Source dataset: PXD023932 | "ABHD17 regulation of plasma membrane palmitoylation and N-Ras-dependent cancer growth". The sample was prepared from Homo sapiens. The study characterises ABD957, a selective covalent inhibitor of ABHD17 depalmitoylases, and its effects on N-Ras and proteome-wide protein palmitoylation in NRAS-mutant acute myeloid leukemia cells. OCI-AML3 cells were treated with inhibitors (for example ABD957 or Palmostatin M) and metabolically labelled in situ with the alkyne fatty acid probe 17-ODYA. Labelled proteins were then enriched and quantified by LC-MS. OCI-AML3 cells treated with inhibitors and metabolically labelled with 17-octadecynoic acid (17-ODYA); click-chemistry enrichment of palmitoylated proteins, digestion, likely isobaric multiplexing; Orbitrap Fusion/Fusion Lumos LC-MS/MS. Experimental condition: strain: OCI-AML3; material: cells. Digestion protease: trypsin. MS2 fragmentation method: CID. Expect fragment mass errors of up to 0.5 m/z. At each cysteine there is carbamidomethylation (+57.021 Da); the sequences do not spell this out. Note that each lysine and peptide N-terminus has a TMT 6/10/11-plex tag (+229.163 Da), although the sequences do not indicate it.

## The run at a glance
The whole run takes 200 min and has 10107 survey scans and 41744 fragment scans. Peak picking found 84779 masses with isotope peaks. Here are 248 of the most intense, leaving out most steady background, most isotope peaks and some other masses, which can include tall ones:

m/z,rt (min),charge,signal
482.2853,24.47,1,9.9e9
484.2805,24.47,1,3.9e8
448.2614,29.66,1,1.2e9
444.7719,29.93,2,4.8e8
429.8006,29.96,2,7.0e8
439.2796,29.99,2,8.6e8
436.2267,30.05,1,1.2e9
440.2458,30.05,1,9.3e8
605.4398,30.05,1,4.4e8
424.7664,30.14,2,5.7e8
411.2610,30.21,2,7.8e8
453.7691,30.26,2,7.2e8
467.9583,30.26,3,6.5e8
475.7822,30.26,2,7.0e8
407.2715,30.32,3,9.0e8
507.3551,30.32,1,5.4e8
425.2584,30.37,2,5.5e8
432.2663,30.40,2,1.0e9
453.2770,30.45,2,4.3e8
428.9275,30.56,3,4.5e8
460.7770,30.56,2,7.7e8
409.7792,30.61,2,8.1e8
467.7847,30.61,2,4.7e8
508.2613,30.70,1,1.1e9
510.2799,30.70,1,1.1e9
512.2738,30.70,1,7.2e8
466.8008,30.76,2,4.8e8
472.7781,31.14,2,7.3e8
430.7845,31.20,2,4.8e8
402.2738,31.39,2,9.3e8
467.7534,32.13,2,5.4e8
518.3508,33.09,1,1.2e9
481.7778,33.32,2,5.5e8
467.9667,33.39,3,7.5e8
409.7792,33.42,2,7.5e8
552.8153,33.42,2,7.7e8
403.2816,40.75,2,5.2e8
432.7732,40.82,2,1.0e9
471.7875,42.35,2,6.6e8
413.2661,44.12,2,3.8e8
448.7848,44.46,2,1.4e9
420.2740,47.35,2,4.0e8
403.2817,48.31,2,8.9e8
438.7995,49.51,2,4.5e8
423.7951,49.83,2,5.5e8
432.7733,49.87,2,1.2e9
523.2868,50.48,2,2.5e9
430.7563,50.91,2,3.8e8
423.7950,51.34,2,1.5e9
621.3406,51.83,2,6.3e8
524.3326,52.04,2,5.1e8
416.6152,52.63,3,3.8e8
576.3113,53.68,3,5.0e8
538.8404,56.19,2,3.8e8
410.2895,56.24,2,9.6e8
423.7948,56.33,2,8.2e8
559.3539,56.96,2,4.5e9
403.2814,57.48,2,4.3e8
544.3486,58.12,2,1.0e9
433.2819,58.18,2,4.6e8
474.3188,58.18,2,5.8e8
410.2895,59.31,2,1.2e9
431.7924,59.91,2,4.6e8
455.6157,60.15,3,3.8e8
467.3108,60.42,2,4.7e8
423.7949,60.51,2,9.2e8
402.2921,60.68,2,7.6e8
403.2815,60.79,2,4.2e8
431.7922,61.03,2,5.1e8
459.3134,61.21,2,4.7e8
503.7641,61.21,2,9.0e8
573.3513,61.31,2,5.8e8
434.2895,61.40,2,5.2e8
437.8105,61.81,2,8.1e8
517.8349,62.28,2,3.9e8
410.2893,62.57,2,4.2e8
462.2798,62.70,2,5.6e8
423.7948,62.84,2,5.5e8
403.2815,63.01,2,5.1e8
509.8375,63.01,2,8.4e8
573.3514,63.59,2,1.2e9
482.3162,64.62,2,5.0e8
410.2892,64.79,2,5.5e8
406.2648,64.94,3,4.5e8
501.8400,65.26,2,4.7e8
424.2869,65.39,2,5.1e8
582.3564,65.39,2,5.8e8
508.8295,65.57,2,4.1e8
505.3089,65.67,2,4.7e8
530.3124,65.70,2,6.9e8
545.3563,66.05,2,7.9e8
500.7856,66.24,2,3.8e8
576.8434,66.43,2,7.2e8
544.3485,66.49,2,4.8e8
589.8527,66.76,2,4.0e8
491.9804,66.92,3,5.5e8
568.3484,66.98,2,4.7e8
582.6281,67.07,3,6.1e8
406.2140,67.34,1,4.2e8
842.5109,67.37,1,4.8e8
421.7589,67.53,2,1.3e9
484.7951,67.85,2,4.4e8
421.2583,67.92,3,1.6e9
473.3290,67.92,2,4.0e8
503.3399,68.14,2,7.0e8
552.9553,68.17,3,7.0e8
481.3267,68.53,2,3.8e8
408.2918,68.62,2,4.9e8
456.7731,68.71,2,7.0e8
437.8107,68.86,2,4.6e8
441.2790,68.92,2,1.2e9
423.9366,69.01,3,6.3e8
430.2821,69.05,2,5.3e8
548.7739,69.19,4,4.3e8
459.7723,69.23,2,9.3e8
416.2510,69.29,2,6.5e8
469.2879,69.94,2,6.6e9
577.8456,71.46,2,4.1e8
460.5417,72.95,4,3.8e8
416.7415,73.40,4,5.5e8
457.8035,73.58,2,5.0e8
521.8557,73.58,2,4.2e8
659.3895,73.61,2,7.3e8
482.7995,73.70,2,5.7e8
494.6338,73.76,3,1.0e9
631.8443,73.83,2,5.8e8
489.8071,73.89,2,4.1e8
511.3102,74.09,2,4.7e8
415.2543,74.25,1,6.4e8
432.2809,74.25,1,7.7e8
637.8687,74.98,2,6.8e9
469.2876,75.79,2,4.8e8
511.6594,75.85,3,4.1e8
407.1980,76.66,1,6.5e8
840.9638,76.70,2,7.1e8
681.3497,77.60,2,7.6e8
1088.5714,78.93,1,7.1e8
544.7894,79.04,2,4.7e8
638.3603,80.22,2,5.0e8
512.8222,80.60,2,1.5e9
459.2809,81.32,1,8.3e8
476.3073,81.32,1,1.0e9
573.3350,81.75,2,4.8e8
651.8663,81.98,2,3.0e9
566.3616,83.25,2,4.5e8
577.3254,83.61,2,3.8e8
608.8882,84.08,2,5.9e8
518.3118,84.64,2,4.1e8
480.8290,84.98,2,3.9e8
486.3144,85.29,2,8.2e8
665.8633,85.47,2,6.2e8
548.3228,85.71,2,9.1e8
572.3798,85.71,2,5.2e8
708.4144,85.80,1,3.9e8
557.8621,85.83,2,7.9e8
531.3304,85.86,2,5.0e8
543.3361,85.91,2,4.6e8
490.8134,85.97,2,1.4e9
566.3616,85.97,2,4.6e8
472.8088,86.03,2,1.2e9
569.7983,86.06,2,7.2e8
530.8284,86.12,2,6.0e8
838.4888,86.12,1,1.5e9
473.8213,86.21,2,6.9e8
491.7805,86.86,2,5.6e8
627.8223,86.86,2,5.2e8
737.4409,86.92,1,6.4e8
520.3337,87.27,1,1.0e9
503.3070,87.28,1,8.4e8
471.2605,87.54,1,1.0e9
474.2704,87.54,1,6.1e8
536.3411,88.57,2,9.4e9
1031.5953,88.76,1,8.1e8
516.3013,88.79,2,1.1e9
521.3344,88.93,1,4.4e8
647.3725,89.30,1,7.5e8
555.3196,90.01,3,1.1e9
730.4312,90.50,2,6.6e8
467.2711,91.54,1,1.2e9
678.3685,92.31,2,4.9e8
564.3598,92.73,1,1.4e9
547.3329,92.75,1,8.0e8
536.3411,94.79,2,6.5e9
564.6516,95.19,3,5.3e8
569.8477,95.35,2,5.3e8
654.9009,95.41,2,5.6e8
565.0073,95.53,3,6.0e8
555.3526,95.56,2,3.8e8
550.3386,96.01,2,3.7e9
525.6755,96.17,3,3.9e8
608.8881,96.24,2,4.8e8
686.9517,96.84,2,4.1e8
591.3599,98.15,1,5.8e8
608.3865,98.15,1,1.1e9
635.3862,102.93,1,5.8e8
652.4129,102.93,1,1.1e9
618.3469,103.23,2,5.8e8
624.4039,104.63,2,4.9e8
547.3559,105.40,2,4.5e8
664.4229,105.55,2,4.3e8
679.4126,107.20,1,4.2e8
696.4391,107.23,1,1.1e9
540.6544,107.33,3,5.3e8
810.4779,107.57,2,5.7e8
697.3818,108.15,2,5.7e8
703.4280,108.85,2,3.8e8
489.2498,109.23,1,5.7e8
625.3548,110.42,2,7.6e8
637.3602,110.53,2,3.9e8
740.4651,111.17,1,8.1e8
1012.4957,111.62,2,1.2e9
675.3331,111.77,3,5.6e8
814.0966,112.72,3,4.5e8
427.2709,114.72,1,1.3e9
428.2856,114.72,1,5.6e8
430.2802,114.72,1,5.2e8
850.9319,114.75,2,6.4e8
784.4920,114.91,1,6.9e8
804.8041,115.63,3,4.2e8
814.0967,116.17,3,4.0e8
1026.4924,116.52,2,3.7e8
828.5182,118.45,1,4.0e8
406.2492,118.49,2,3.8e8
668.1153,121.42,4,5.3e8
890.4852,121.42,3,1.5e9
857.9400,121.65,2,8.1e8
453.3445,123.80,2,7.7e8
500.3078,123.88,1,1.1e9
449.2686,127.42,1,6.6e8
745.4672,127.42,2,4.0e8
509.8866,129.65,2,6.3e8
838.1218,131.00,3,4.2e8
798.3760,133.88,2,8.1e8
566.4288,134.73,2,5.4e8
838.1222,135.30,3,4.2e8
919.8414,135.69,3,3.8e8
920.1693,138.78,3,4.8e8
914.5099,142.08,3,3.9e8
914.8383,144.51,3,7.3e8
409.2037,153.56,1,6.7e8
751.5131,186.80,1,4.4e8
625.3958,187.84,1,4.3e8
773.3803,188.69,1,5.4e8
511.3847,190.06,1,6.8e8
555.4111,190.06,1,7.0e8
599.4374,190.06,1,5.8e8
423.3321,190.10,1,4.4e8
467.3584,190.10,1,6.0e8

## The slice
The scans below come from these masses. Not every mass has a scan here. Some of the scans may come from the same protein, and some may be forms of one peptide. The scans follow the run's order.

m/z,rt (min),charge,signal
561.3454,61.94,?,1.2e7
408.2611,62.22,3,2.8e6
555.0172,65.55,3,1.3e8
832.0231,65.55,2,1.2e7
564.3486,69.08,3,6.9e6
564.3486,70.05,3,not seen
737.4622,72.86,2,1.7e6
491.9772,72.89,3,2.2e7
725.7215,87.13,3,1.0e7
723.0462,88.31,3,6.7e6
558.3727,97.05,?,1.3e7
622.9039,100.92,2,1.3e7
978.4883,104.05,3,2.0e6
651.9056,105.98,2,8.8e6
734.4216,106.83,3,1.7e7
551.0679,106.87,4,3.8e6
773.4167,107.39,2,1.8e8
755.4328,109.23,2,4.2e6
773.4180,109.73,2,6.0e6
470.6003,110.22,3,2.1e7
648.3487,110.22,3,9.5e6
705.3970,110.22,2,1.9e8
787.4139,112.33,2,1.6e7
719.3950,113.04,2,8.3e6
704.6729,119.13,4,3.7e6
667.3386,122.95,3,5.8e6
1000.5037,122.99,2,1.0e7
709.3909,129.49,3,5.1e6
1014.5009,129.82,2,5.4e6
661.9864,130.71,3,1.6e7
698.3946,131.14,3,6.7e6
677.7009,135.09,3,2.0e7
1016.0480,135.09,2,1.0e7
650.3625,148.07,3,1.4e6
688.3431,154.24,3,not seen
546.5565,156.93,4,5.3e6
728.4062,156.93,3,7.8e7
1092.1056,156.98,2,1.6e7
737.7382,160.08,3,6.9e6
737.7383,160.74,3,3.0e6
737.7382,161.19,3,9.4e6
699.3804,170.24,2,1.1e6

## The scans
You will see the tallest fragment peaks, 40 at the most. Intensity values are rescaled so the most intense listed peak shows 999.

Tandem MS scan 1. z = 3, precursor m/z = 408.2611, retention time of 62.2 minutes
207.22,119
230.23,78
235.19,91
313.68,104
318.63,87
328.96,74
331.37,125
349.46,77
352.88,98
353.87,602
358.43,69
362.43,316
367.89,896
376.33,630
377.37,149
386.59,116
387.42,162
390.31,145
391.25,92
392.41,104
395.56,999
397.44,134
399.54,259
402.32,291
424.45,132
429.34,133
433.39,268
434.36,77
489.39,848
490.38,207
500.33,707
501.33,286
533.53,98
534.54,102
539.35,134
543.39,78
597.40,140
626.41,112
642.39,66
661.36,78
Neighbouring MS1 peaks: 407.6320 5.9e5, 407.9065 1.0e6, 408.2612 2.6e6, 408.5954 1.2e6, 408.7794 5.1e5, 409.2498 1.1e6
Best match: QAAPHLK, probability 99%
From: Transient receptor potential cation channel subfamily V member 2 (TRPV2, Q9Y5S1)
What each peak is:
367.89	b5(2+)
489.39	y2
500.33	b3
376.33	y1
362.43	y4(2+)
402.32	precursor-18(3+)
501.33	b3 M+1
433.39	y6(2+)
490.38	y2 M+1
377.37	y1 M+1
597.40	b4
429.34	b2
424.45	b6(2+)
626.41	y3

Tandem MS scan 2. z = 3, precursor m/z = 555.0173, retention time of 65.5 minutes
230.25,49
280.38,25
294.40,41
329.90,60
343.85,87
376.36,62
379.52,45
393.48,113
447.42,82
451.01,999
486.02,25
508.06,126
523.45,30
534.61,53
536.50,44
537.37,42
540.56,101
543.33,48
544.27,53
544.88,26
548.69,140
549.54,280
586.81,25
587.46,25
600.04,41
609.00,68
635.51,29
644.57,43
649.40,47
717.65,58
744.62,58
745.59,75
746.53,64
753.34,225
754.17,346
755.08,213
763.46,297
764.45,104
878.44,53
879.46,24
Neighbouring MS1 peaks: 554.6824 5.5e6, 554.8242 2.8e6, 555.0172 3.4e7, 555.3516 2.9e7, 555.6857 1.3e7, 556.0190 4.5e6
Best match: KVVDNTTAK, probability 99%
From: Ras-related protein Rab-1B (RAB1B, Q9H0U4) (or a close relative)
What each peak is:
451.01	b4(2+)
763.46	y5
508.06	b5(2+)
393.48	b3(2+)
764.45	y5 M+1
343.85	b2(2+)
447.42	y2
609.00	b7(2+)
376.36	y1
878.44	y6
649.40	y4
644.57	b8(2+)
294.40	b1(2+)
587.46	b1
879.46	y6 M+1

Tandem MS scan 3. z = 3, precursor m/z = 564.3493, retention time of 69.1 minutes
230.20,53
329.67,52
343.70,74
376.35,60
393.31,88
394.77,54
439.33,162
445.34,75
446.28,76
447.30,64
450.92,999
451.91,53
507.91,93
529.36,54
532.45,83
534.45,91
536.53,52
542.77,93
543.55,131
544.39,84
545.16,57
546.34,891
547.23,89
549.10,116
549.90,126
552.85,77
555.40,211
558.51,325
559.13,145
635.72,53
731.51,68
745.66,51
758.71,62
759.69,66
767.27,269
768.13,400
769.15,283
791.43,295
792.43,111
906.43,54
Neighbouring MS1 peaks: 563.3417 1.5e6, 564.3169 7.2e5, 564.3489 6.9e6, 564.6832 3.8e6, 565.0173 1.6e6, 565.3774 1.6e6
Relative to scan 2, this peptide measures about 28.00 Da heavier. The peaks in common include that scan's b2(2+), b3(2+), b4(2+), b5(2+) and y1. Moved by the same mass: scan 2's y5 to 791.43, y6 to 906.43.
Best match: KVVDNTT[Formyl]AK, probability 80% / KVVDNT[Formyl]TAK, probability 10%
Positional isomers that this scan does not fully resolve.
From: Ras-related protein Rab-1B (RAB1B, Q9H0U4) (or a close relative)
What each peak is for the leading candidate:
450.92	b4(2+)
791.43	y5
792.43	y5 M+1
507.91	b5(2+)
393.31	b3(2+)
552.85	y8(2+)
343.70	b2(2+)
376.35	y1
906.43	y6

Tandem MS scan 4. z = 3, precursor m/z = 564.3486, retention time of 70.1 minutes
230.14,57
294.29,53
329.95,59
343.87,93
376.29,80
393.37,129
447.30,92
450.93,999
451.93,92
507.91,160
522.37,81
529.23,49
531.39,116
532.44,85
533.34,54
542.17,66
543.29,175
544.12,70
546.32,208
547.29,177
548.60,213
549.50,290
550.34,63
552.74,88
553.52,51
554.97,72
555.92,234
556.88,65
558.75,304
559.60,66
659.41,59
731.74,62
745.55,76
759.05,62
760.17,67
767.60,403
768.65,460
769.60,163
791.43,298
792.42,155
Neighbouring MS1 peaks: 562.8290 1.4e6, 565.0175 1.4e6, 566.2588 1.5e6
Against scan 2, the neutral mass is about 27.99 Da heavier. Recurring here: that scan's b1(2+), b2(2+), b3(2+), b4(2+), b5(2+), y1 and y2. Shifted by that mass: that scan's y5 to 791.43.
Best match: KVVDNT[Formyl]TAK, probability 75% / KVVDNTT[Formyl]AK, probability 15%
Positional isomers that this scan does not fully resolve.
From: Ras-related protein Rab-1B (RAB1B, Q9H0U4) (or a close relative)
What each peak is for the leading candidate:
450.93	b4(2+)
768.65	b3-17
767.60	b3-18
558.75	precursor-18(3+)
791.43	y5
548.60	y3
769.60	b3-17 M+1
507.91	b5(2+)
792.42	y5 M+1
393.37	b3(2+)
531.39	y3-17
343.87	b2(2+)
447.30	y2
552.74	y8(2+)
376.29	y1
659.41	y4-18
294.29	b1(2+)

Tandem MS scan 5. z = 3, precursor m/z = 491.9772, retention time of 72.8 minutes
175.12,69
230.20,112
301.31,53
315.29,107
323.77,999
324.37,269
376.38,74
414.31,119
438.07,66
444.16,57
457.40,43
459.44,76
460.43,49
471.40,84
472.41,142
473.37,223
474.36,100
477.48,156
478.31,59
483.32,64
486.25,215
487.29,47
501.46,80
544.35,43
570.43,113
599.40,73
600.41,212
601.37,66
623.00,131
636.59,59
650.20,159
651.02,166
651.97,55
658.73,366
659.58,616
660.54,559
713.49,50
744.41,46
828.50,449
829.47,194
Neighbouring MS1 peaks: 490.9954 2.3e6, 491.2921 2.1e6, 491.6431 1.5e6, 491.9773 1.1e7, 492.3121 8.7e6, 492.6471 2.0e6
Best match: GTVIIDNKR, probability 95%
From: Serine/threonine-protein kinase 16 (STK16, O75716)
What each peak is:
323.77	y3(2+)
828.50	b6
486.25	precursor-18(3+)
600.41	b4
829.47	b6 M+1
650.20	b8(2+)
459.44	a3
175.12	y1
601.37	b4 M+1
438.07	y5(2+)
713.49	b5
744.41	y4-17

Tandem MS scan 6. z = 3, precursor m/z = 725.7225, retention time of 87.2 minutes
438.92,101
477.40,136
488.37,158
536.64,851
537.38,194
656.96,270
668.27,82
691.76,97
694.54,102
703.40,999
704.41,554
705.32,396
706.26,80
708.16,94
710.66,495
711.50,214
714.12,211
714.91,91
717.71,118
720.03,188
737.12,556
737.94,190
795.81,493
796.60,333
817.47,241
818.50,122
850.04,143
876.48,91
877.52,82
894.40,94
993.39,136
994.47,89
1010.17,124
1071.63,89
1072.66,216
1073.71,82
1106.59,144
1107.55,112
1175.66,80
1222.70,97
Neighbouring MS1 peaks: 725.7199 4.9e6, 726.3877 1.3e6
Best match: ASGNYATVIS[Formyl]HNPETK, probability 35% / another sequence or form, probability 65%
From: Large ribosomal subunit protein uL2 (RPL8, P62917), if the peptide is right
What each peak is:
703.40	y4
737.12	b12(2+)
704.41	y4 M+1
817.47	y5
720.03	precursor-18(3+)
488.37	b8-18(2+)
1106.59	b9
850.04	b14(2+)
993.39	b8
477.40	y2
818.50	y5 M+1
1107.55	b9 M+1
691.76	y10(2+)
894.40	b7
876.48	b7-18
994.47	b8 M+1

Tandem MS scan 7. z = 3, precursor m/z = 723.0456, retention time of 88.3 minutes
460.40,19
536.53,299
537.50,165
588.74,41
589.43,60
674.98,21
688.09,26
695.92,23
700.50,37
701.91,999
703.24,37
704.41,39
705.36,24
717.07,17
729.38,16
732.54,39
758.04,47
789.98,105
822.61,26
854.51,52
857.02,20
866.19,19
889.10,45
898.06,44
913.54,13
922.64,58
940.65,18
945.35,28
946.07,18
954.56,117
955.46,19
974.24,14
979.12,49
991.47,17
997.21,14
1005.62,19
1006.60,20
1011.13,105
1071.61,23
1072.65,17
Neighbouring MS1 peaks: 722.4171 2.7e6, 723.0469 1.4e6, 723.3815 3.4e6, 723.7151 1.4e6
Best match: TQEETEDPSVIGEFK, probability 60% / TEEVWMGTWRPHRPR, probability 15% / another sequence or form, probability 25%
More than one sequence is compatible with the scan.
From: Dysferlin (DYSF, O75923), if the peptide is right
What each peak is for the leading candidate:
822.61	y5

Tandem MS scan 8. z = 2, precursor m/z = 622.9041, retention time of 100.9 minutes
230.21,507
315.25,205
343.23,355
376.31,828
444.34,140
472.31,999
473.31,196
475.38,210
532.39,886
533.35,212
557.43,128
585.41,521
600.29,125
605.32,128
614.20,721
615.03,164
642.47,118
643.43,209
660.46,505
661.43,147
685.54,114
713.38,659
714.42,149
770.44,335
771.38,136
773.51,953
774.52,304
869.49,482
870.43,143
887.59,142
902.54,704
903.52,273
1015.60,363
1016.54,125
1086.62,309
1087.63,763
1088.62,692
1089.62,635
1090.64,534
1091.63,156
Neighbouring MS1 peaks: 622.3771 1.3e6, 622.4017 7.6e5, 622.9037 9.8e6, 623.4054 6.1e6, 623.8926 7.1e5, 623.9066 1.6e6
Best match: LELQGVK, probability 99%
From: Glyoxalase domain-containing protein 4 (GLOD4, Q9HC38)
What each peak is:
472.31	b2
773.51	y5
532.39	y3
376.31	y1
614.20	precursor-18(2+)
902.54	y6
713.38	b4
585.41	b3
660.46	y4
869.49	b6
343.23	b1
770.44	b5
774.52	y5 M+1
903.52	y6 M+1
533.35	y3 M+1
475.38	y2
643.43	y4-17
315.25	a1
473.31	b2 M+1
714.42	b4 M+1
661.43	y4 M+1
870.43	b6 M+1
444.34	a2
771.38	b5 M+1
557.43	a3
642.47	y4-18

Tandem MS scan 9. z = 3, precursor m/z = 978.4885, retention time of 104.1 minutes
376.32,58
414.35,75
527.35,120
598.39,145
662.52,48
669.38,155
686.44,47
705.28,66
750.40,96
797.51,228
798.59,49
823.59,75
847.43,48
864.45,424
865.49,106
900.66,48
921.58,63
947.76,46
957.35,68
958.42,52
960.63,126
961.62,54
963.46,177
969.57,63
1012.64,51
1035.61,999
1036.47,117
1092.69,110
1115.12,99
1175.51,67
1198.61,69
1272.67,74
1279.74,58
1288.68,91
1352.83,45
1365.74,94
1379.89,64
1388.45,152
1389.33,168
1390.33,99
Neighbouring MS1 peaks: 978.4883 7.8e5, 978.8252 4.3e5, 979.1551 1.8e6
Best match: CES[Formyl]APGCGVWQRPVIDNPNYK, probability 40% / another sequence or form, probability 60%
From: Calnexin (CANX, P27824), if the peptide is right
What each peak is:
1035.61	b16(2+)
864.45	y5
1092.69	b17(2+) or y7
865.49	y5 M+1
1115.12	y17(2+)
750.40	y4
1288.68	y9
823.59	b12(2+)
1272.67	y20(2+)
1175.51	b9
705.28	b4
921.58	b14(2+)
376.32	y1
1279.74	b20(2+)
847.43	y5-17

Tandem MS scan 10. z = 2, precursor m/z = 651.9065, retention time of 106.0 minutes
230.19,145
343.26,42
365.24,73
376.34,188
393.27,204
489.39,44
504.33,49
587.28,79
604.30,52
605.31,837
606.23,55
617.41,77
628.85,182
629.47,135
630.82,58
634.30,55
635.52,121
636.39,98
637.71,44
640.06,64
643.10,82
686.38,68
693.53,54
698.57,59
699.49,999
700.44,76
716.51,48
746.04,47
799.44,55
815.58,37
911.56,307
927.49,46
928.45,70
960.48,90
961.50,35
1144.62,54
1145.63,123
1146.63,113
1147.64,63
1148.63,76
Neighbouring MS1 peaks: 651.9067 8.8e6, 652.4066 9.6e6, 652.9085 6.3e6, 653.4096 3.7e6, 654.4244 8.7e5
Best match: IDELNLK, probability 95%
From: Centrosomal protein of 135 kDa (CEP135, Q66GS9)
What each peak is:
699.49	y4-17
376.34	y1
960.48	y6
643.10	precursor-18(2+)
587.28	b3
698.57	y4-18
716.51	y4
927.49	b6
489.39	y2
343.26	b1
961.50	y6 M+1

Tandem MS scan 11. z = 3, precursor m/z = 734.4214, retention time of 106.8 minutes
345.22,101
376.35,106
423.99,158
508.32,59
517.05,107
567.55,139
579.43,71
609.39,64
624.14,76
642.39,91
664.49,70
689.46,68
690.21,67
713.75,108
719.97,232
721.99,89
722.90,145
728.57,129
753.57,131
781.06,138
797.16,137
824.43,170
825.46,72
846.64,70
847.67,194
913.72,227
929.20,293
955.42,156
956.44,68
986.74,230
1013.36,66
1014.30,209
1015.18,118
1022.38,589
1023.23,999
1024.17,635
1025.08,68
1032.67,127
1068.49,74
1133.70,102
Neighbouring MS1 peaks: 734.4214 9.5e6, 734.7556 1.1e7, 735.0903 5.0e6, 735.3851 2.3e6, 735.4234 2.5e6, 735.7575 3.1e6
Best match: DYTSGAMLTGELKK, probability 99%
From: Tryptophan--tRNA ligase, cytoplasmic (WARS1, P23381)
What each peak is:
929.20	y13(2+)
913.72	b13(2+)
847.67	y12(2+)
824.43	b6
423.99	y3(2+)
955.42	b7
567.55	y6(2+)
797.16	y11(2+)
753.57	y10(2+)
728.57	precursor-18(3+)
1032.67	y5
517.05	y5(2+)
376.35	y1
1133.70	y6
345.22	b1
624.14	y7(2+)
1068.49	b8
825.46	b6 M+1
846.64	y3
956.44	b7 M+1
689.46	y8(2+)
609.39	b3
508.32	b2

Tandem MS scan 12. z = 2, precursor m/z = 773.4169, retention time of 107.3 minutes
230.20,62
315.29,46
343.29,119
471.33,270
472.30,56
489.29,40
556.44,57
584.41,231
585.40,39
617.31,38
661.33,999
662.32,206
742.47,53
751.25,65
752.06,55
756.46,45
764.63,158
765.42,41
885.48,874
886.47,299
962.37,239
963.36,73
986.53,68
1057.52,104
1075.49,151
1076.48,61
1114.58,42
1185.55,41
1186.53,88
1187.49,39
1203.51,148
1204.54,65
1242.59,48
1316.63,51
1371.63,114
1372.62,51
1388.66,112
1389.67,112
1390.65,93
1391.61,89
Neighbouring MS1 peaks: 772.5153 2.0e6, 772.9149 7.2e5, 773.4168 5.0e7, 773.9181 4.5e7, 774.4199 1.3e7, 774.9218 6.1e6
Best match: LQIWDTAGQER, probability 65% / LQLWDTAGQER, probability 35%
I/L variants: identical fragment masses.
From: Ras-related protein Rab-1B (RAB1B, Q9H0U4) (or a close relative)
What each peak is for the leading candidate:
661.33	y6
885.48	b5
886.47	b5 M+1
471.33	b2
962.37	y8
584.41	b3
662.32	y6 M+1
764.63	precursor-18(2+)
1075.49	y9
1203.51	y10
343.29	b1
1371.63	b10
1057.52	b7
1186.53	y10-17
963.36	y8 M+1
986.53	b6
1204.54	y10 M+1
1076.48	y9 M+1
556.44	a3
472.30	b2 M+1
742.47	a4
1372.62	b10 M+1
1242.59	b9
315.29	a1
1114.58	b8
1185.55	y10-18
489.29	y4
585.40	b3 M+1
1187.49	y10-17 M+1

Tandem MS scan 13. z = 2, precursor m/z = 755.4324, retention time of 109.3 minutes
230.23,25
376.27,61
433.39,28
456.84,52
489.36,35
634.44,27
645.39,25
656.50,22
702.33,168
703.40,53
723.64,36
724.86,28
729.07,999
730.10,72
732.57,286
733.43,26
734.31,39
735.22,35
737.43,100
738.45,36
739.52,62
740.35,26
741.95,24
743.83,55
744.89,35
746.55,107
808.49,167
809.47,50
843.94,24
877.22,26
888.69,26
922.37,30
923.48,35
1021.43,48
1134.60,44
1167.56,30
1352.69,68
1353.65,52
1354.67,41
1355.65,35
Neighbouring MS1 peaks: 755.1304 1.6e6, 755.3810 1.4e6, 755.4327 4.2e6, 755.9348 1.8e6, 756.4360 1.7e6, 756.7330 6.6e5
Best match: LS[Formyl]EDYGVLK, probability 85% / another sequence or form, probability 15%
From: Peroxiredoxin-2 (PRDX2, P32119)
What each peak is:
702.33	b4
808.49	y5
746.55	precursor-18(2+)
376.27	y1
703.40	b4 M+1
809.47	y5 M+1
1021.43	b7
1134.60	b8
923.48	y6
489.36	y2
1167.56	y8
922.37	b6
645.39	y4

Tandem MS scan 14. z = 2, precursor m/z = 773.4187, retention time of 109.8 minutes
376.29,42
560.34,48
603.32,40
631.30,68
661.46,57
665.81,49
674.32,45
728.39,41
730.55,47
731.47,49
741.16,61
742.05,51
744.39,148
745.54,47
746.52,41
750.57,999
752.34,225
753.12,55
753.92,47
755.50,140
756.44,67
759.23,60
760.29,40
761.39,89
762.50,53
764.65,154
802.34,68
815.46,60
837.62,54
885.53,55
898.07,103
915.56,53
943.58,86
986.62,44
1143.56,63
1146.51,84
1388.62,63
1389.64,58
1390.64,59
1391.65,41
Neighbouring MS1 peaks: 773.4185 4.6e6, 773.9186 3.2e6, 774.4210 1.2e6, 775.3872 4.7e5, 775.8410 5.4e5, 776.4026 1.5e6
Best match: GLCAIAQAES[Formyl]LR, probability 85% / another sequence or form, probability 15%
From: Small ribosomal subunit protein uS3 (RPS3, P23396)
What each peak is:
764.65	precursor-18(2+)
744.39	b5
943.58	b7
1146.51	y10
802.34	y7
631.30	b4
1143.56	b9
815.46	b6
731.47	y6
560.34	b3
745.54	b5 M+1

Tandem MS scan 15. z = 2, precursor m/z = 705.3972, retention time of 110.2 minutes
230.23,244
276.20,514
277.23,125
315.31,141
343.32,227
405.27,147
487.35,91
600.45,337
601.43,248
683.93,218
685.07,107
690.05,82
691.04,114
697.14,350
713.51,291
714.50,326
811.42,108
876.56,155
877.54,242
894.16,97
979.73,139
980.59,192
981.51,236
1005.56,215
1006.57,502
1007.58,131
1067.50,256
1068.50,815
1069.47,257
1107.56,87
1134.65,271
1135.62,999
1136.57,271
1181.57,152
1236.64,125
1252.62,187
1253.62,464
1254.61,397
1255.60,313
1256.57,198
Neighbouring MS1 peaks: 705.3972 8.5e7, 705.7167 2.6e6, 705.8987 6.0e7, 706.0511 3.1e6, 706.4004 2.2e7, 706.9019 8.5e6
Best match: ISGLIYEETR, probability 99%
From: Histone H4 (H4C1, P62805)
What each peak is:
276.20	y2
600.45	b4
713.51	b5
1134.65	b8
1067.50	y9
343.32	b1
1005.56	b7
980.59	y8
876.56	b6
405.27	y3
315.31	a1
487.35	b3

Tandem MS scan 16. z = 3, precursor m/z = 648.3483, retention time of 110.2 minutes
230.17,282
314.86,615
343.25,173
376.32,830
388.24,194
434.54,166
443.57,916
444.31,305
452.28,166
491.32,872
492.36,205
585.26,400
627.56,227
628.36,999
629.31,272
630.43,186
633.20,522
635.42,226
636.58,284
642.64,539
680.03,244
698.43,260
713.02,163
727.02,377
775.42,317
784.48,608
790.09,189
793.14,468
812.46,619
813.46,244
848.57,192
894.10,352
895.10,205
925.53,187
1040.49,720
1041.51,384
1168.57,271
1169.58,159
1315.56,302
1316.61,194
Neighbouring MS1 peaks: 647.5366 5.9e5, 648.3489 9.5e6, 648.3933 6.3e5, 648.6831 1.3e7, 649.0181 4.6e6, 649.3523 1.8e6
Best match: T[Formyl]PELNLDQFHDK, probability 90%
From: Calnexin (CANX, P27824)
What each peak is:
628.36	y3
491.32	y2
376.32	y1
1040.49	b7
812.46	b5
314.86	y3(2+)
784.48	b11(2+)
642.64	precursor-18(3+)
793.14	y11(2+)
585.26	b3
1041.51	b7 M+1
727.02	b10(2+)
775.42	y4
1315.56	b9
629.31	y3 M+1
1168.57	b8
698.43	b4
813.46	b5 M+1
680.03	y9(2+)
492.36	y2 M+1
1316.61	b9 M+1
388.24	y4(2+)
925.53	b6
452.28	y5(2+)
1169.58	b8 M+1

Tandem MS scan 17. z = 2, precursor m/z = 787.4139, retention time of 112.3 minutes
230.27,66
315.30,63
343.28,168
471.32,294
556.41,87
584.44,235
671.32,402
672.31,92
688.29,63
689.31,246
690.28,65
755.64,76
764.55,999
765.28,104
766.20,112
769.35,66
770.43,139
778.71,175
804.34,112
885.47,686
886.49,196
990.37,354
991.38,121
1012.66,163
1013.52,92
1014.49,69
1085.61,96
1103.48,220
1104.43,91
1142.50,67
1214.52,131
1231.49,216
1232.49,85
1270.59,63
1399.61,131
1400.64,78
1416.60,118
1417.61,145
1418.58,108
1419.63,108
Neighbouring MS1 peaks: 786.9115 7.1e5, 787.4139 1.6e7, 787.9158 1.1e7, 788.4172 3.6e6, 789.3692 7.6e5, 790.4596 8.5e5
Best match: LQIWDT[Formyl]AGQER, probability 90%
From: Ras-related protein Rab-1B (RAB1B, Q9H0U4) (or a close relative)
What each peak is:
885.47	b5
671.32	y6-18
990.37	y8
471.32	b2
689.31	y6
584.44	b3
1103.48	y9
1231.49	y10
886.49	b5 M+1
778.71	precursor-18(2+)
343.28	b1
770.43	b4
1399.61	b10
1214.52	y10-17
991.38	y8 M+1
804.34	y7
1085.61	b7
1104.43	y9 M+1
556.41	a3
1232.49	y10 M+1
1400.64	b10 M+1
1014.49	b6
1142.50	b8
690.28	y6 M+1
1270.59	b9
315.30	a1

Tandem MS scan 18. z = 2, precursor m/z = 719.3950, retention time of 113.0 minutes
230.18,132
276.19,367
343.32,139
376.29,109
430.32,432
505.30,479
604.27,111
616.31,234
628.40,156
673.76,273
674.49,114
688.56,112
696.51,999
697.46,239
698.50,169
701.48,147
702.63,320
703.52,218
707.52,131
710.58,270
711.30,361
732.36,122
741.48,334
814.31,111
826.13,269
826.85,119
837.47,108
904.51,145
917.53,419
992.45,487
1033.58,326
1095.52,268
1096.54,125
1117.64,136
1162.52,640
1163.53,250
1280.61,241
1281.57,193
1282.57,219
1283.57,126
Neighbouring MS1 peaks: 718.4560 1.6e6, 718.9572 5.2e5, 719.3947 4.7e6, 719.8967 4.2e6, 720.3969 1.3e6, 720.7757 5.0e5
Compared with scan 15, the neutral mass is about 28.00 Da heavier. The peaks in common include scan 15's b1 and y2. Shifted by that mass: that scan's b4 to 628.40, b5 to 741.48, b6 to 904.51, b7 to 1033.58, b8 to 1162.52.
Best match: IS[Formyl]GLIYEETR, probability 75% / another sequence or form, probability 25%
From: Histone H4 (H4C1, P62805), if the peptide is right
What each peak is:
1162.52	b8
430.32	a2
276.19	y2
711.30	precursor-17(2+)
741.48	b5
1033.58	b7
710.58	precursor-18(2+)
1095.52	y9
1163.53	b8 M+1
628.40	b4
904.51	b6
343.32	b1
1096.54	y9 M+1

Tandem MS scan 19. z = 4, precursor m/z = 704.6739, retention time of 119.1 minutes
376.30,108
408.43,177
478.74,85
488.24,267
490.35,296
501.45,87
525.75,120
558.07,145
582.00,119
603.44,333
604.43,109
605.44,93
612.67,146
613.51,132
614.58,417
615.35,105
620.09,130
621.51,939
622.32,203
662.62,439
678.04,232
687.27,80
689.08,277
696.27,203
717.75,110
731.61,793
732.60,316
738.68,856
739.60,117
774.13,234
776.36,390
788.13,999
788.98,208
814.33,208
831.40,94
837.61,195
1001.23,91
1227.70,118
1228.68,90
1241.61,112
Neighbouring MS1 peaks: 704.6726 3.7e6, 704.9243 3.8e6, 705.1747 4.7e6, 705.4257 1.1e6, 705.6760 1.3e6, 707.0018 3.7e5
Best match: KLDGEIIPHIPANQEVLNK, probability 99%
From: Adenylosuccinate synthetase isozyme 2 (ADSS2, P30520)
What each peak is:
788.13	b10(2+)
621.51	y9(2+)
738.68	b16(3+)
731.61	b9(2+)
662.62	b14(3+)
614.58	b7(2+)
776.36	b17(3+)
603.44	y3
490.35	y2
488.24	b9(3+)
678.04	y10(2+)
814.33	b18(3+) or y5-17
408.43	b3(2+)
558.07	b6(2+) or b11(3+)
620.09	b13(3+)
582.00	b12(3+)
1227.70	b7
1241.61	y9
604.43	y3 M+1
376.30	y1
831.40	y5
1001.23	y16(2+)
1228.68	b7 M+1
501.45	b5(2+)

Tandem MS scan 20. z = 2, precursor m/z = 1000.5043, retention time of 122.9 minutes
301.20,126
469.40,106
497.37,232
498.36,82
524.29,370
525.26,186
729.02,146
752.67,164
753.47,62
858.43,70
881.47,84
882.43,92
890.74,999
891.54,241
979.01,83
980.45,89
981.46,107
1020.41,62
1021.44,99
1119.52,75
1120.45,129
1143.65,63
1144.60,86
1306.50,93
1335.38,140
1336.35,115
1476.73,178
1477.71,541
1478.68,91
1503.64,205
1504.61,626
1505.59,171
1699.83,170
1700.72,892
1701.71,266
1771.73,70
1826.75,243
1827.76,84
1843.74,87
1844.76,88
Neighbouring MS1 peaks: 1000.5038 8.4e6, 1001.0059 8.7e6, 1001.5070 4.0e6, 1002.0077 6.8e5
Best match: APVPTGEVYFADSFDR, probability 90%
From: Calnexin (CANX, P27824)
What each peak is:
524.29	y4
497.37	b3
1503.64	y13
1476.73	b12
1699.83	y15
752.67	y13(2+) or b6
301.20	b1
469.40	a3
980.45	b8
881.47	b7
498.36	b3 M+1
1119.52	y9
1143.65	b9
1020.41	y8

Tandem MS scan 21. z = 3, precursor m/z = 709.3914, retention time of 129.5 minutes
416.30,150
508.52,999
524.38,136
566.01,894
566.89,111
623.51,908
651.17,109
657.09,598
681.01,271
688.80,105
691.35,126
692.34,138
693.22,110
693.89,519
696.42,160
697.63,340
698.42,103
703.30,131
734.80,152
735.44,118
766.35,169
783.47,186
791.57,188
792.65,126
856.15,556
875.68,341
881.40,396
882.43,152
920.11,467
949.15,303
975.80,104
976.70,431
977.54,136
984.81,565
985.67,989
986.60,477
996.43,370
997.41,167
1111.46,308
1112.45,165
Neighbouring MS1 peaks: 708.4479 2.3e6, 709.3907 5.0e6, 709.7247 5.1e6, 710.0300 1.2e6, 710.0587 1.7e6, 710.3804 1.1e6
Best match: FFLEDDDKLEQIR, probability 99%
From: Tryptophan--tRNA ligase, cytoplasmic (WARS1, P23381)
What each peak is:
508.52	y6(2+)
623.51	y8(2+)
566.01	y7(2+)
856.15	b10(2+)
920.11	b11(2+)
976.70	b12(2+)
881.40	b5
996.43	b6
875.68	y12(2+)
1111.46	b7
681.01	y9(2+)
791.57	b9(2+)
766.35	b4
997.41	b6 M+1
1112.45	b7 M+1
734.80	b8(2+)
882.43	b5 M+1
416.30	y3
524.38	b2
703.30	precursor-18(3+)

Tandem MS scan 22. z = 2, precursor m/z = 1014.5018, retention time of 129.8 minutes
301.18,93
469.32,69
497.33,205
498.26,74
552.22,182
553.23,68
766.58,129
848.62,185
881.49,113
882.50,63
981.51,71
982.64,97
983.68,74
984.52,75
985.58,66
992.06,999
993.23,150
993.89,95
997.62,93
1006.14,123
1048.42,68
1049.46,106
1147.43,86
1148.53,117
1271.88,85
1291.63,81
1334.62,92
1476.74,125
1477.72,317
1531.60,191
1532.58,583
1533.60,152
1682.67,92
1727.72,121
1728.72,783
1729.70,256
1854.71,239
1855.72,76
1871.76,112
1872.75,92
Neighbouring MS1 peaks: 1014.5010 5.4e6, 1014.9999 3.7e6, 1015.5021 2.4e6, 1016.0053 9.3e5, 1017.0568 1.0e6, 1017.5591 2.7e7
Best match: APVPTGEVYFADS[Formyl]FDR, probability 35% / another sequence or form, probability 65%
From: Calnexin (CANX, P27824), if the peptide is right
What each peak is:
497.33	b3
1531.60	y13
552.22	y4
766.58	y13(2+)
1476.74	b12
1727.72	y15
881.49	b7
301.18	b1
1147.43	y9
498.26	b3 M+1
469.32	a3
553.23	y4 M+1
1048.42	y8
882.50	b7 M+1

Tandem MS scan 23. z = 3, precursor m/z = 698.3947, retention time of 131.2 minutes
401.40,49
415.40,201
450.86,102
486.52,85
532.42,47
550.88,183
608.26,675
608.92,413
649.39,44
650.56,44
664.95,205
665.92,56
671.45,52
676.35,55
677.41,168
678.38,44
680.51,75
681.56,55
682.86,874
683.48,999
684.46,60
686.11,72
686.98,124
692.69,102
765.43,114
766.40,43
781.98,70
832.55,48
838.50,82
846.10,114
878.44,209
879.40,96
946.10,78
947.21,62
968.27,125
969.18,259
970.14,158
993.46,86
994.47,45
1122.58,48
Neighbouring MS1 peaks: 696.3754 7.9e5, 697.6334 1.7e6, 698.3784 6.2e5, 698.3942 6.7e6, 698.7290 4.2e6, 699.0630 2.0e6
Best match: KLEAAEDIAYQLS[Formyl]R, probability 80% / another sequence or form, probability 20%
From: Prohibitin 1 (PHB1, P35232), if the peptide is right
What each peak is:
683.48	b2-17
608.26	b7(2+)
878.44	y7
664.95	b8(2+)
415.40	b3(2+)
550.88	b6(2+)
677.41	y5-17
846.10	b11(2+)
765.43	y6
450.86	b4(2+)
692.69	precursor-18(3+)
879.40	y7 M+1
993.46	y8
486.52	b5(2+)
781.98	b10(2+)
684.46	b2-17 M+1
676.35	y5-18
1122.58	y9
994.47	y8 M+1
678.38	y5-17 M+1
766.40	y6 M+1

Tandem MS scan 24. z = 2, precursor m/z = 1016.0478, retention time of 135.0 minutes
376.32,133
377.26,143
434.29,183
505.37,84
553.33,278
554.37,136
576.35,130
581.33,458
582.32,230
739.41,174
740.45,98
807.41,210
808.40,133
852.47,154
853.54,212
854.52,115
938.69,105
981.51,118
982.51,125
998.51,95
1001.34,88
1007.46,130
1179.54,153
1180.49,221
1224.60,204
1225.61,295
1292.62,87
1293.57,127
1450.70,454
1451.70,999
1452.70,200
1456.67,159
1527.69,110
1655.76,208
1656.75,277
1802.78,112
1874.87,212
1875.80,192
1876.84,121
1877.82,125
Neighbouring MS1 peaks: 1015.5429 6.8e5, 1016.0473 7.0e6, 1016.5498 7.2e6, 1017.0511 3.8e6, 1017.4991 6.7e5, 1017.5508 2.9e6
Best match: FGFPEGSVELYAEK, probability 99%
From: Small ribosomal subunit protein uS3 (RPS3, P23396)
What each peak is:
581.33	b3
1450.70	y11
553.33	a3
582.32	b3 M+1
807.41	b5
1655.76	b13
1224.60	y9
434.29	b2
739.41	y4
852.47	y5
1179.54	b9
377.26	b1
808.40	b5 M+1
376.32	y1
576.35	y3
981.51	y6
740.45	y4 M+1
1292.62	b10
505.37	y2

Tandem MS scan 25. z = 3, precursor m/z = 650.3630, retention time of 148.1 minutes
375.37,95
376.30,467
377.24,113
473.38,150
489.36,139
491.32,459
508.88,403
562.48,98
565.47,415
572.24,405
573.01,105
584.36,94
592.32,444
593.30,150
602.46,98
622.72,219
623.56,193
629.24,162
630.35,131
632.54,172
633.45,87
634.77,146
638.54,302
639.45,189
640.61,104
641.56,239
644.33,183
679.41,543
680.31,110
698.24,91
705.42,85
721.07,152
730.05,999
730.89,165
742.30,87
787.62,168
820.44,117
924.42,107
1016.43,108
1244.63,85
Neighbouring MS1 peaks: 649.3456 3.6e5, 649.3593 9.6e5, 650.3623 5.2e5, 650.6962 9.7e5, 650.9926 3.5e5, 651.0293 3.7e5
Best match: GALLS[Formyl]MDALDLTDK, probability 80% / another sequence or form, probability 20%
From: Apoptosis-associated speck-like protein containing a CARD (PYCARD, Q9ULZ3), if the peptide is right
What each peak is:
730.05	b12(2+)
679.41	b11(2+)
376.30	y1
491.32	y2
592.32	y3
565.47	b9(2+)
508.88	b8(2+)
622.72	b10(2+)
644.33	precursor-18(3+)
787.62	b13(2+) or y12-18(2+)
721.07	b12-18(2+)
473.38	b7(2+) or y2-18
593.30	y3 M+1
820.44	y5
377.24	y1 M+1
1016.43	b8
584.36	b4
705.42	y4
1244.63	b10

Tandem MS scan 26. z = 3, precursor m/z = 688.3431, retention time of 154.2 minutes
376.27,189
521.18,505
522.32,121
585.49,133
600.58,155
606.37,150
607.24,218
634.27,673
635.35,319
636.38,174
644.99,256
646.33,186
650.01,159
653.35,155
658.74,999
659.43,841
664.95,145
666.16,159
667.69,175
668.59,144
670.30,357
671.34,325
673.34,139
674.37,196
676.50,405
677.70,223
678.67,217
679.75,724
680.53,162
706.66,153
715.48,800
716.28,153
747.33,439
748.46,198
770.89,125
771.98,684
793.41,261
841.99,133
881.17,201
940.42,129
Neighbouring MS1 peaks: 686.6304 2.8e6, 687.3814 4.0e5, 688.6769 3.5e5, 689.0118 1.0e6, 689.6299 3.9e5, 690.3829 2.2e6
Best match: TSDIFFDNFIICADR, probability 90%
From: Calnexin (CANX, P27824)
What each peak is:
658.74	b9(2+)
715.48	b10(2+)
771.98	b11(2+)
634.27	y5
521.18	y4
747.33	y6
635.35	y5 M+1
793.41	b5
748.46	y6 M+1
646.33	b4
650.01	b9-18(2+)
585.49	b8(2+)
940.42	b6
522.32	y4 M+1

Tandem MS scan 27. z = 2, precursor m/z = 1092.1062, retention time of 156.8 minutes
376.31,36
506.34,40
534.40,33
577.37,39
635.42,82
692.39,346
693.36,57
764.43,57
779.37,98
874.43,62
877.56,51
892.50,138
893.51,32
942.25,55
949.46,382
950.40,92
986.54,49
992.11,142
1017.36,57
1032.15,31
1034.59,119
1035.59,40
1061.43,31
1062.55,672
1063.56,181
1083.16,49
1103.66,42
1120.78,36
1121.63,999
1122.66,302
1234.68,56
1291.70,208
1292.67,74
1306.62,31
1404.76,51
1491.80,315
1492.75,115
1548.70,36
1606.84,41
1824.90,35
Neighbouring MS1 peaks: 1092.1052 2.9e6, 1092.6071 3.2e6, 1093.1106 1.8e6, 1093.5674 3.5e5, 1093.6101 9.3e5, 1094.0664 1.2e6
Best match: EFADSLGIPFLETSAK, probability 99%
From: Ras-related protein Rab-1B (RAB1B, Q9H0U4) (or a close relative)
What each peak is:
1121.63	y8
1062.55	b8
949.46	b7
692.39	b4
1491.80	y12
1122.66	y8 M+1
1291.70	y10
1063.56	b8 M+1
892.50	b6
1034.59	a8
1492.75	y12 M+1
779.37	b5
950.40	b7 M+1
635.42	y4
1292.67	y10 M+1
874.43	b6-18
764.43	y5
693.36	b4 M+1
1234.68	y9
877.56	y6
1404.76	y11
1083.16	precursor-18(2+)
1103.66	y8-18
1606.84	y13
506.34	b2
577.37	b3
1548.70	b12
376.31	y1
1824.90	y15
534.40	y3
893.51	b6 M+1
1306.62	b10

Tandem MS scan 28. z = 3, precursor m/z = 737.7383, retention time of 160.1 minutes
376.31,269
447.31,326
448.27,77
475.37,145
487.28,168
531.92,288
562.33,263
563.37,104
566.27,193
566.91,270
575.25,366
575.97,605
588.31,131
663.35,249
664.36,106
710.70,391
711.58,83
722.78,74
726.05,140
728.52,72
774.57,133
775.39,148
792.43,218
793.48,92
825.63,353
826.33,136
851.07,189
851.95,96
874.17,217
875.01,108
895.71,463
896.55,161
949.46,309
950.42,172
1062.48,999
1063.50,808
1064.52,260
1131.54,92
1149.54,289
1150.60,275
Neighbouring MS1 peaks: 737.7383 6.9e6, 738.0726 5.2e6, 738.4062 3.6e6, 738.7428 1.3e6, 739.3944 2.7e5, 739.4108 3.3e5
Best match: EFADSLGIPFLETS[Formyl]AK, probability 40% / another sequence or form, probability 60%
From: Ras-related protein Rab-1B (RAB1B, Q9H0U4) (or a close relative), if the peptide is right
What each peak is:
1062.48	b8
1063.50	b8 M+1
710.70	b11(2+)
575.25	y8(2+)
825.63	b13(2+)
447.31	y2
949.46	b7
1149.54	y8
531.92	b8(2+)
376.31	y1
562.33	y3
663.35	y4
792.43	y5
874.17	b14-18(2+)
566.27	y8-18(2+)
950.42	b7 M+1
775.39	y5-17 or b12(2+)
475.37	b7(2+)
563.37	y3 M+1
793.48	y5 M+1
448.27	y2 M+1

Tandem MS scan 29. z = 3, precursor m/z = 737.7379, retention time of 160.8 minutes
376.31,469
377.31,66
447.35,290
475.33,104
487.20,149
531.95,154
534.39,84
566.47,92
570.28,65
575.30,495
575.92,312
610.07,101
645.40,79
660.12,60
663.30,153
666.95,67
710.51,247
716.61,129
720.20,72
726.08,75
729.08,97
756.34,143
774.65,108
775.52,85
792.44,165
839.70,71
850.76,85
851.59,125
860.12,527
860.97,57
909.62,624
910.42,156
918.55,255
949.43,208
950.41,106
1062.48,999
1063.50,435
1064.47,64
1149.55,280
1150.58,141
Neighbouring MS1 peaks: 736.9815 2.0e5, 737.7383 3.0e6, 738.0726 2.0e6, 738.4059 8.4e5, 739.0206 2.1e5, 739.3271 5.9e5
Compared with scan 27, the neutral mass is about 27.99 Da heavier. Recurring here: scan 27's b7, b8, y1 and y3. Moved by the same mass: scan 27's y4 to 663.30, y5 to 792.44, y8 to 1149.55.
Best match: EFADSLGIPFLET[Formyl]SAK, probability 80% / EFADSLGIPFLETS[Formyl]AK, probability 5%
Positional isomers that this scan does not fully resolve.
From: Ras-related protein Rab-1B (RAB1B, Q9H0U4) (or a close relative)
What each peak is for the leading candidate:
1062.48	b8
909.62	b15-18(2+)
575.30	y8(2+)
376.31	y1
1063.50	b8 M+1
447.35	y2
1149.55	y8
918.55	b15(2+)
710.51	b11(2+)
949.43	b7
792.44	y5
531.95	b8(2+)
663.30	y4
1150.58	y8 M+1
950.41	b7 M+1
475.33	b7(2+)
566.47	y8-18(2+)
534.39	y3
839.70	b13(2+)
377.31	y1 M+1

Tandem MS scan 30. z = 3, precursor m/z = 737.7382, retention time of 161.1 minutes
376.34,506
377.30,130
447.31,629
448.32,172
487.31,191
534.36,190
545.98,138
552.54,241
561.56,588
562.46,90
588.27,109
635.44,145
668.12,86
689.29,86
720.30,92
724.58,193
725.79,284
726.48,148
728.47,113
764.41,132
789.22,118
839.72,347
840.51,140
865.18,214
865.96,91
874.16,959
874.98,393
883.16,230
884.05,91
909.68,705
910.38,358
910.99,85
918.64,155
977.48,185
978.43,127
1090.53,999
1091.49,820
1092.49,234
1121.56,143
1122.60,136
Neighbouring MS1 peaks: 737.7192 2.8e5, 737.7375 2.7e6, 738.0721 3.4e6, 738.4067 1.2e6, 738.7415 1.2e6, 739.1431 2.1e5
Best match: unknown

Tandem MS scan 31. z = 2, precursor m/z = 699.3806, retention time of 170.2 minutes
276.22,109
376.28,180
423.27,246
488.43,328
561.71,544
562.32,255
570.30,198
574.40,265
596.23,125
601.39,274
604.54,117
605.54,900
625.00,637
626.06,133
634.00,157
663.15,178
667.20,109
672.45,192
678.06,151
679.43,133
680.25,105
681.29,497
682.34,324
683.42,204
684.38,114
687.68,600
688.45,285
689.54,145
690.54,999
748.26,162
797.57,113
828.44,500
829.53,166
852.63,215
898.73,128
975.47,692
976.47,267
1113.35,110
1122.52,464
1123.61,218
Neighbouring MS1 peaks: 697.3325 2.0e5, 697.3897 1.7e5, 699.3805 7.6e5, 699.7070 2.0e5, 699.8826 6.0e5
Best match: EEIVQFFSGL, probability 99%
From: Heterogeneous nuclear ribonucleoprotein F (HNRNPF, P52597) (or a close relative)
What each peak is:
690.54	precursor-18(2+)
975.47	b6
828.44	b5
681.29	y6-17
1122.52	b7
488.43	b2
601.39	b3
976.47	b6 M+1
423.27	y4
1123.61	b7 M+1
570.30	y5
672.45	a4
829.53	b5 M+1
797.57	y7
276.22	y3

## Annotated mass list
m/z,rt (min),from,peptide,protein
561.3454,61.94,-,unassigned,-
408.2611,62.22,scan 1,QAAPHLK,TRPV2
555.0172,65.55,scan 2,KVVDNTTAK,RAB1B (or a close relative)
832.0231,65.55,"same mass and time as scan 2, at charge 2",KVVDNTTAK,RAB1B (or a close relative)
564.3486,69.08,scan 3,KVVDNTT[Formyl]AK (site uncertain),RAB1B (or a close relative)
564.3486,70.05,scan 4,KVVDNT[Formyl]TAK (site uncertain),RAB1B (or a close relative)
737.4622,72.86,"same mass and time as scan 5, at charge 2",GTVIIDNKR,STK16
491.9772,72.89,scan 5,GTVIIDNKR,STK16
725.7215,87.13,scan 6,ASGNYATVIS[Formyl]HNPETK (only a guess),"RPL8, if the peptide is right"
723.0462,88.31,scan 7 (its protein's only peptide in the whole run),TQEETEDPSVIGEFK (uncertain),"DYSF, if the peptide is right (rests on one peptide)"
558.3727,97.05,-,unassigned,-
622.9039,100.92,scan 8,LELQGVK,GLOD4
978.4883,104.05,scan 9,CES[Formyl]APGCGVWQRPVIDNPNYK (only a guess),"CANX, if the peptide is right"
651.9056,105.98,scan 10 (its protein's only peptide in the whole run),IDELNLK,CEP135 (rests on one peptide)
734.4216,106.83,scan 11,DYTSGAMLTGELKK,WARS1
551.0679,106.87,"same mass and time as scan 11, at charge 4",DYTSGAMLTGELKK,WARS1
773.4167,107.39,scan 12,LQIWDTAGQER (I or L uncertain),RAB1B (or a close relative)
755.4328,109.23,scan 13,LS[Formyl]EDYGVLK,PRDX2
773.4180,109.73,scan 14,GLCAIAQAES[Formyl]LR,RPS3
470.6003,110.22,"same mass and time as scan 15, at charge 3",ISGLIYEETR,H4C1
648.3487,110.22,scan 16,T[Formyl]PELNLDQFHDK,CANX
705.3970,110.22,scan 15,ISGLIYEETR,H4C1
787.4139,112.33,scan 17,LQIWDT[Formyl]AGQER,RAB1B (or a close relative)
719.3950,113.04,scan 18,IS[Formyl]GLIYEETR (uncertain),"H4C1, if the peptide is right"
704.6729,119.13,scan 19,KLDGEIIPHIPANQEVLNK,ADSS2
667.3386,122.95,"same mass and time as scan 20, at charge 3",APVPTGEVYFADSFDR,CANX
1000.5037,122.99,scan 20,APVPTGEVYFADSFDR,CANX
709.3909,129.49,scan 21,FFLEDDDKLEQIR,WARS1
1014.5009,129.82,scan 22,APVPTGEVYFADS[Formyl]FDR (only a guess),"CANX, if the peptide is right"
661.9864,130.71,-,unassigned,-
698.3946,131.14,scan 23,KLEAAEDIAYQLS[Formyl]R (uncertain),"PHB1, if the peptide is right"
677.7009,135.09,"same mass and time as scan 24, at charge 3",FGFPEGSVELYAEK,RPS3
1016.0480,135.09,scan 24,FGFPEGSVELYAEK,RPS3
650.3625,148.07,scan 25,GALLS[Formyl]MDALDLTDK (uncertain),"PYCARD, if the peptide is right"
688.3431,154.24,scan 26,TSDIFFDNFIICADR,CANX
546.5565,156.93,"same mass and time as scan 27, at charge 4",EFADSLGIPFLETSAK,RAB1B (or a close relative)
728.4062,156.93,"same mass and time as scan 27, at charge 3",EFADSLGIPFLETSAK,RAB1B (or a close relative)
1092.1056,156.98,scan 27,EFADSLGIPFLETSAK,RAB1B (or a close relative)
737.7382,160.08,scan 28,EFADSLGIPFLETS[Formyl]AK (only a guess),"RAB1B (or a close relative), if the peptide is right"
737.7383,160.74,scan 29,EFADSLGIPFLET[Formyl]SAK (site uncertain),RAB1B (or a close relative)
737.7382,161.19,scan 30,unassigned,-
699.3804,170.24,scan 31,EEIVQFFSGL,HNRNPF (or a close relative)

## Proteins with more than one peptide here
- Scans 2, 3, 4, 12, 17, 27 and 29: 3 peptides of Ras-related protein Rab-1B (RAB1B, Q9H0U4). These scans cover residues 59-69 and 129-153 of its 201 residues. Each could also come from a close relative. Scan 28 may belong here too.
- Scans 11 and 21: 2 peptides of Tryptophan--tRNA ligase, cytoplasmic (WARS1, P23381). These scans cover residues 405-417 and 419-432 of its 471 residues.
- Scans 14 and 24: 2 peptides of Small ribosomal subunit protein uS3 (RPS3, P23396). These scans cover residues 77-90 and 95-106 of its 243 residues.
- Scans 16, 20 and 26: 3 peptides of Calnexin (CANX, P27824). These scans cover residues 62-77, 171-182 and 430-444 of its 592 residues. Scans 9 and 22 may belong here too.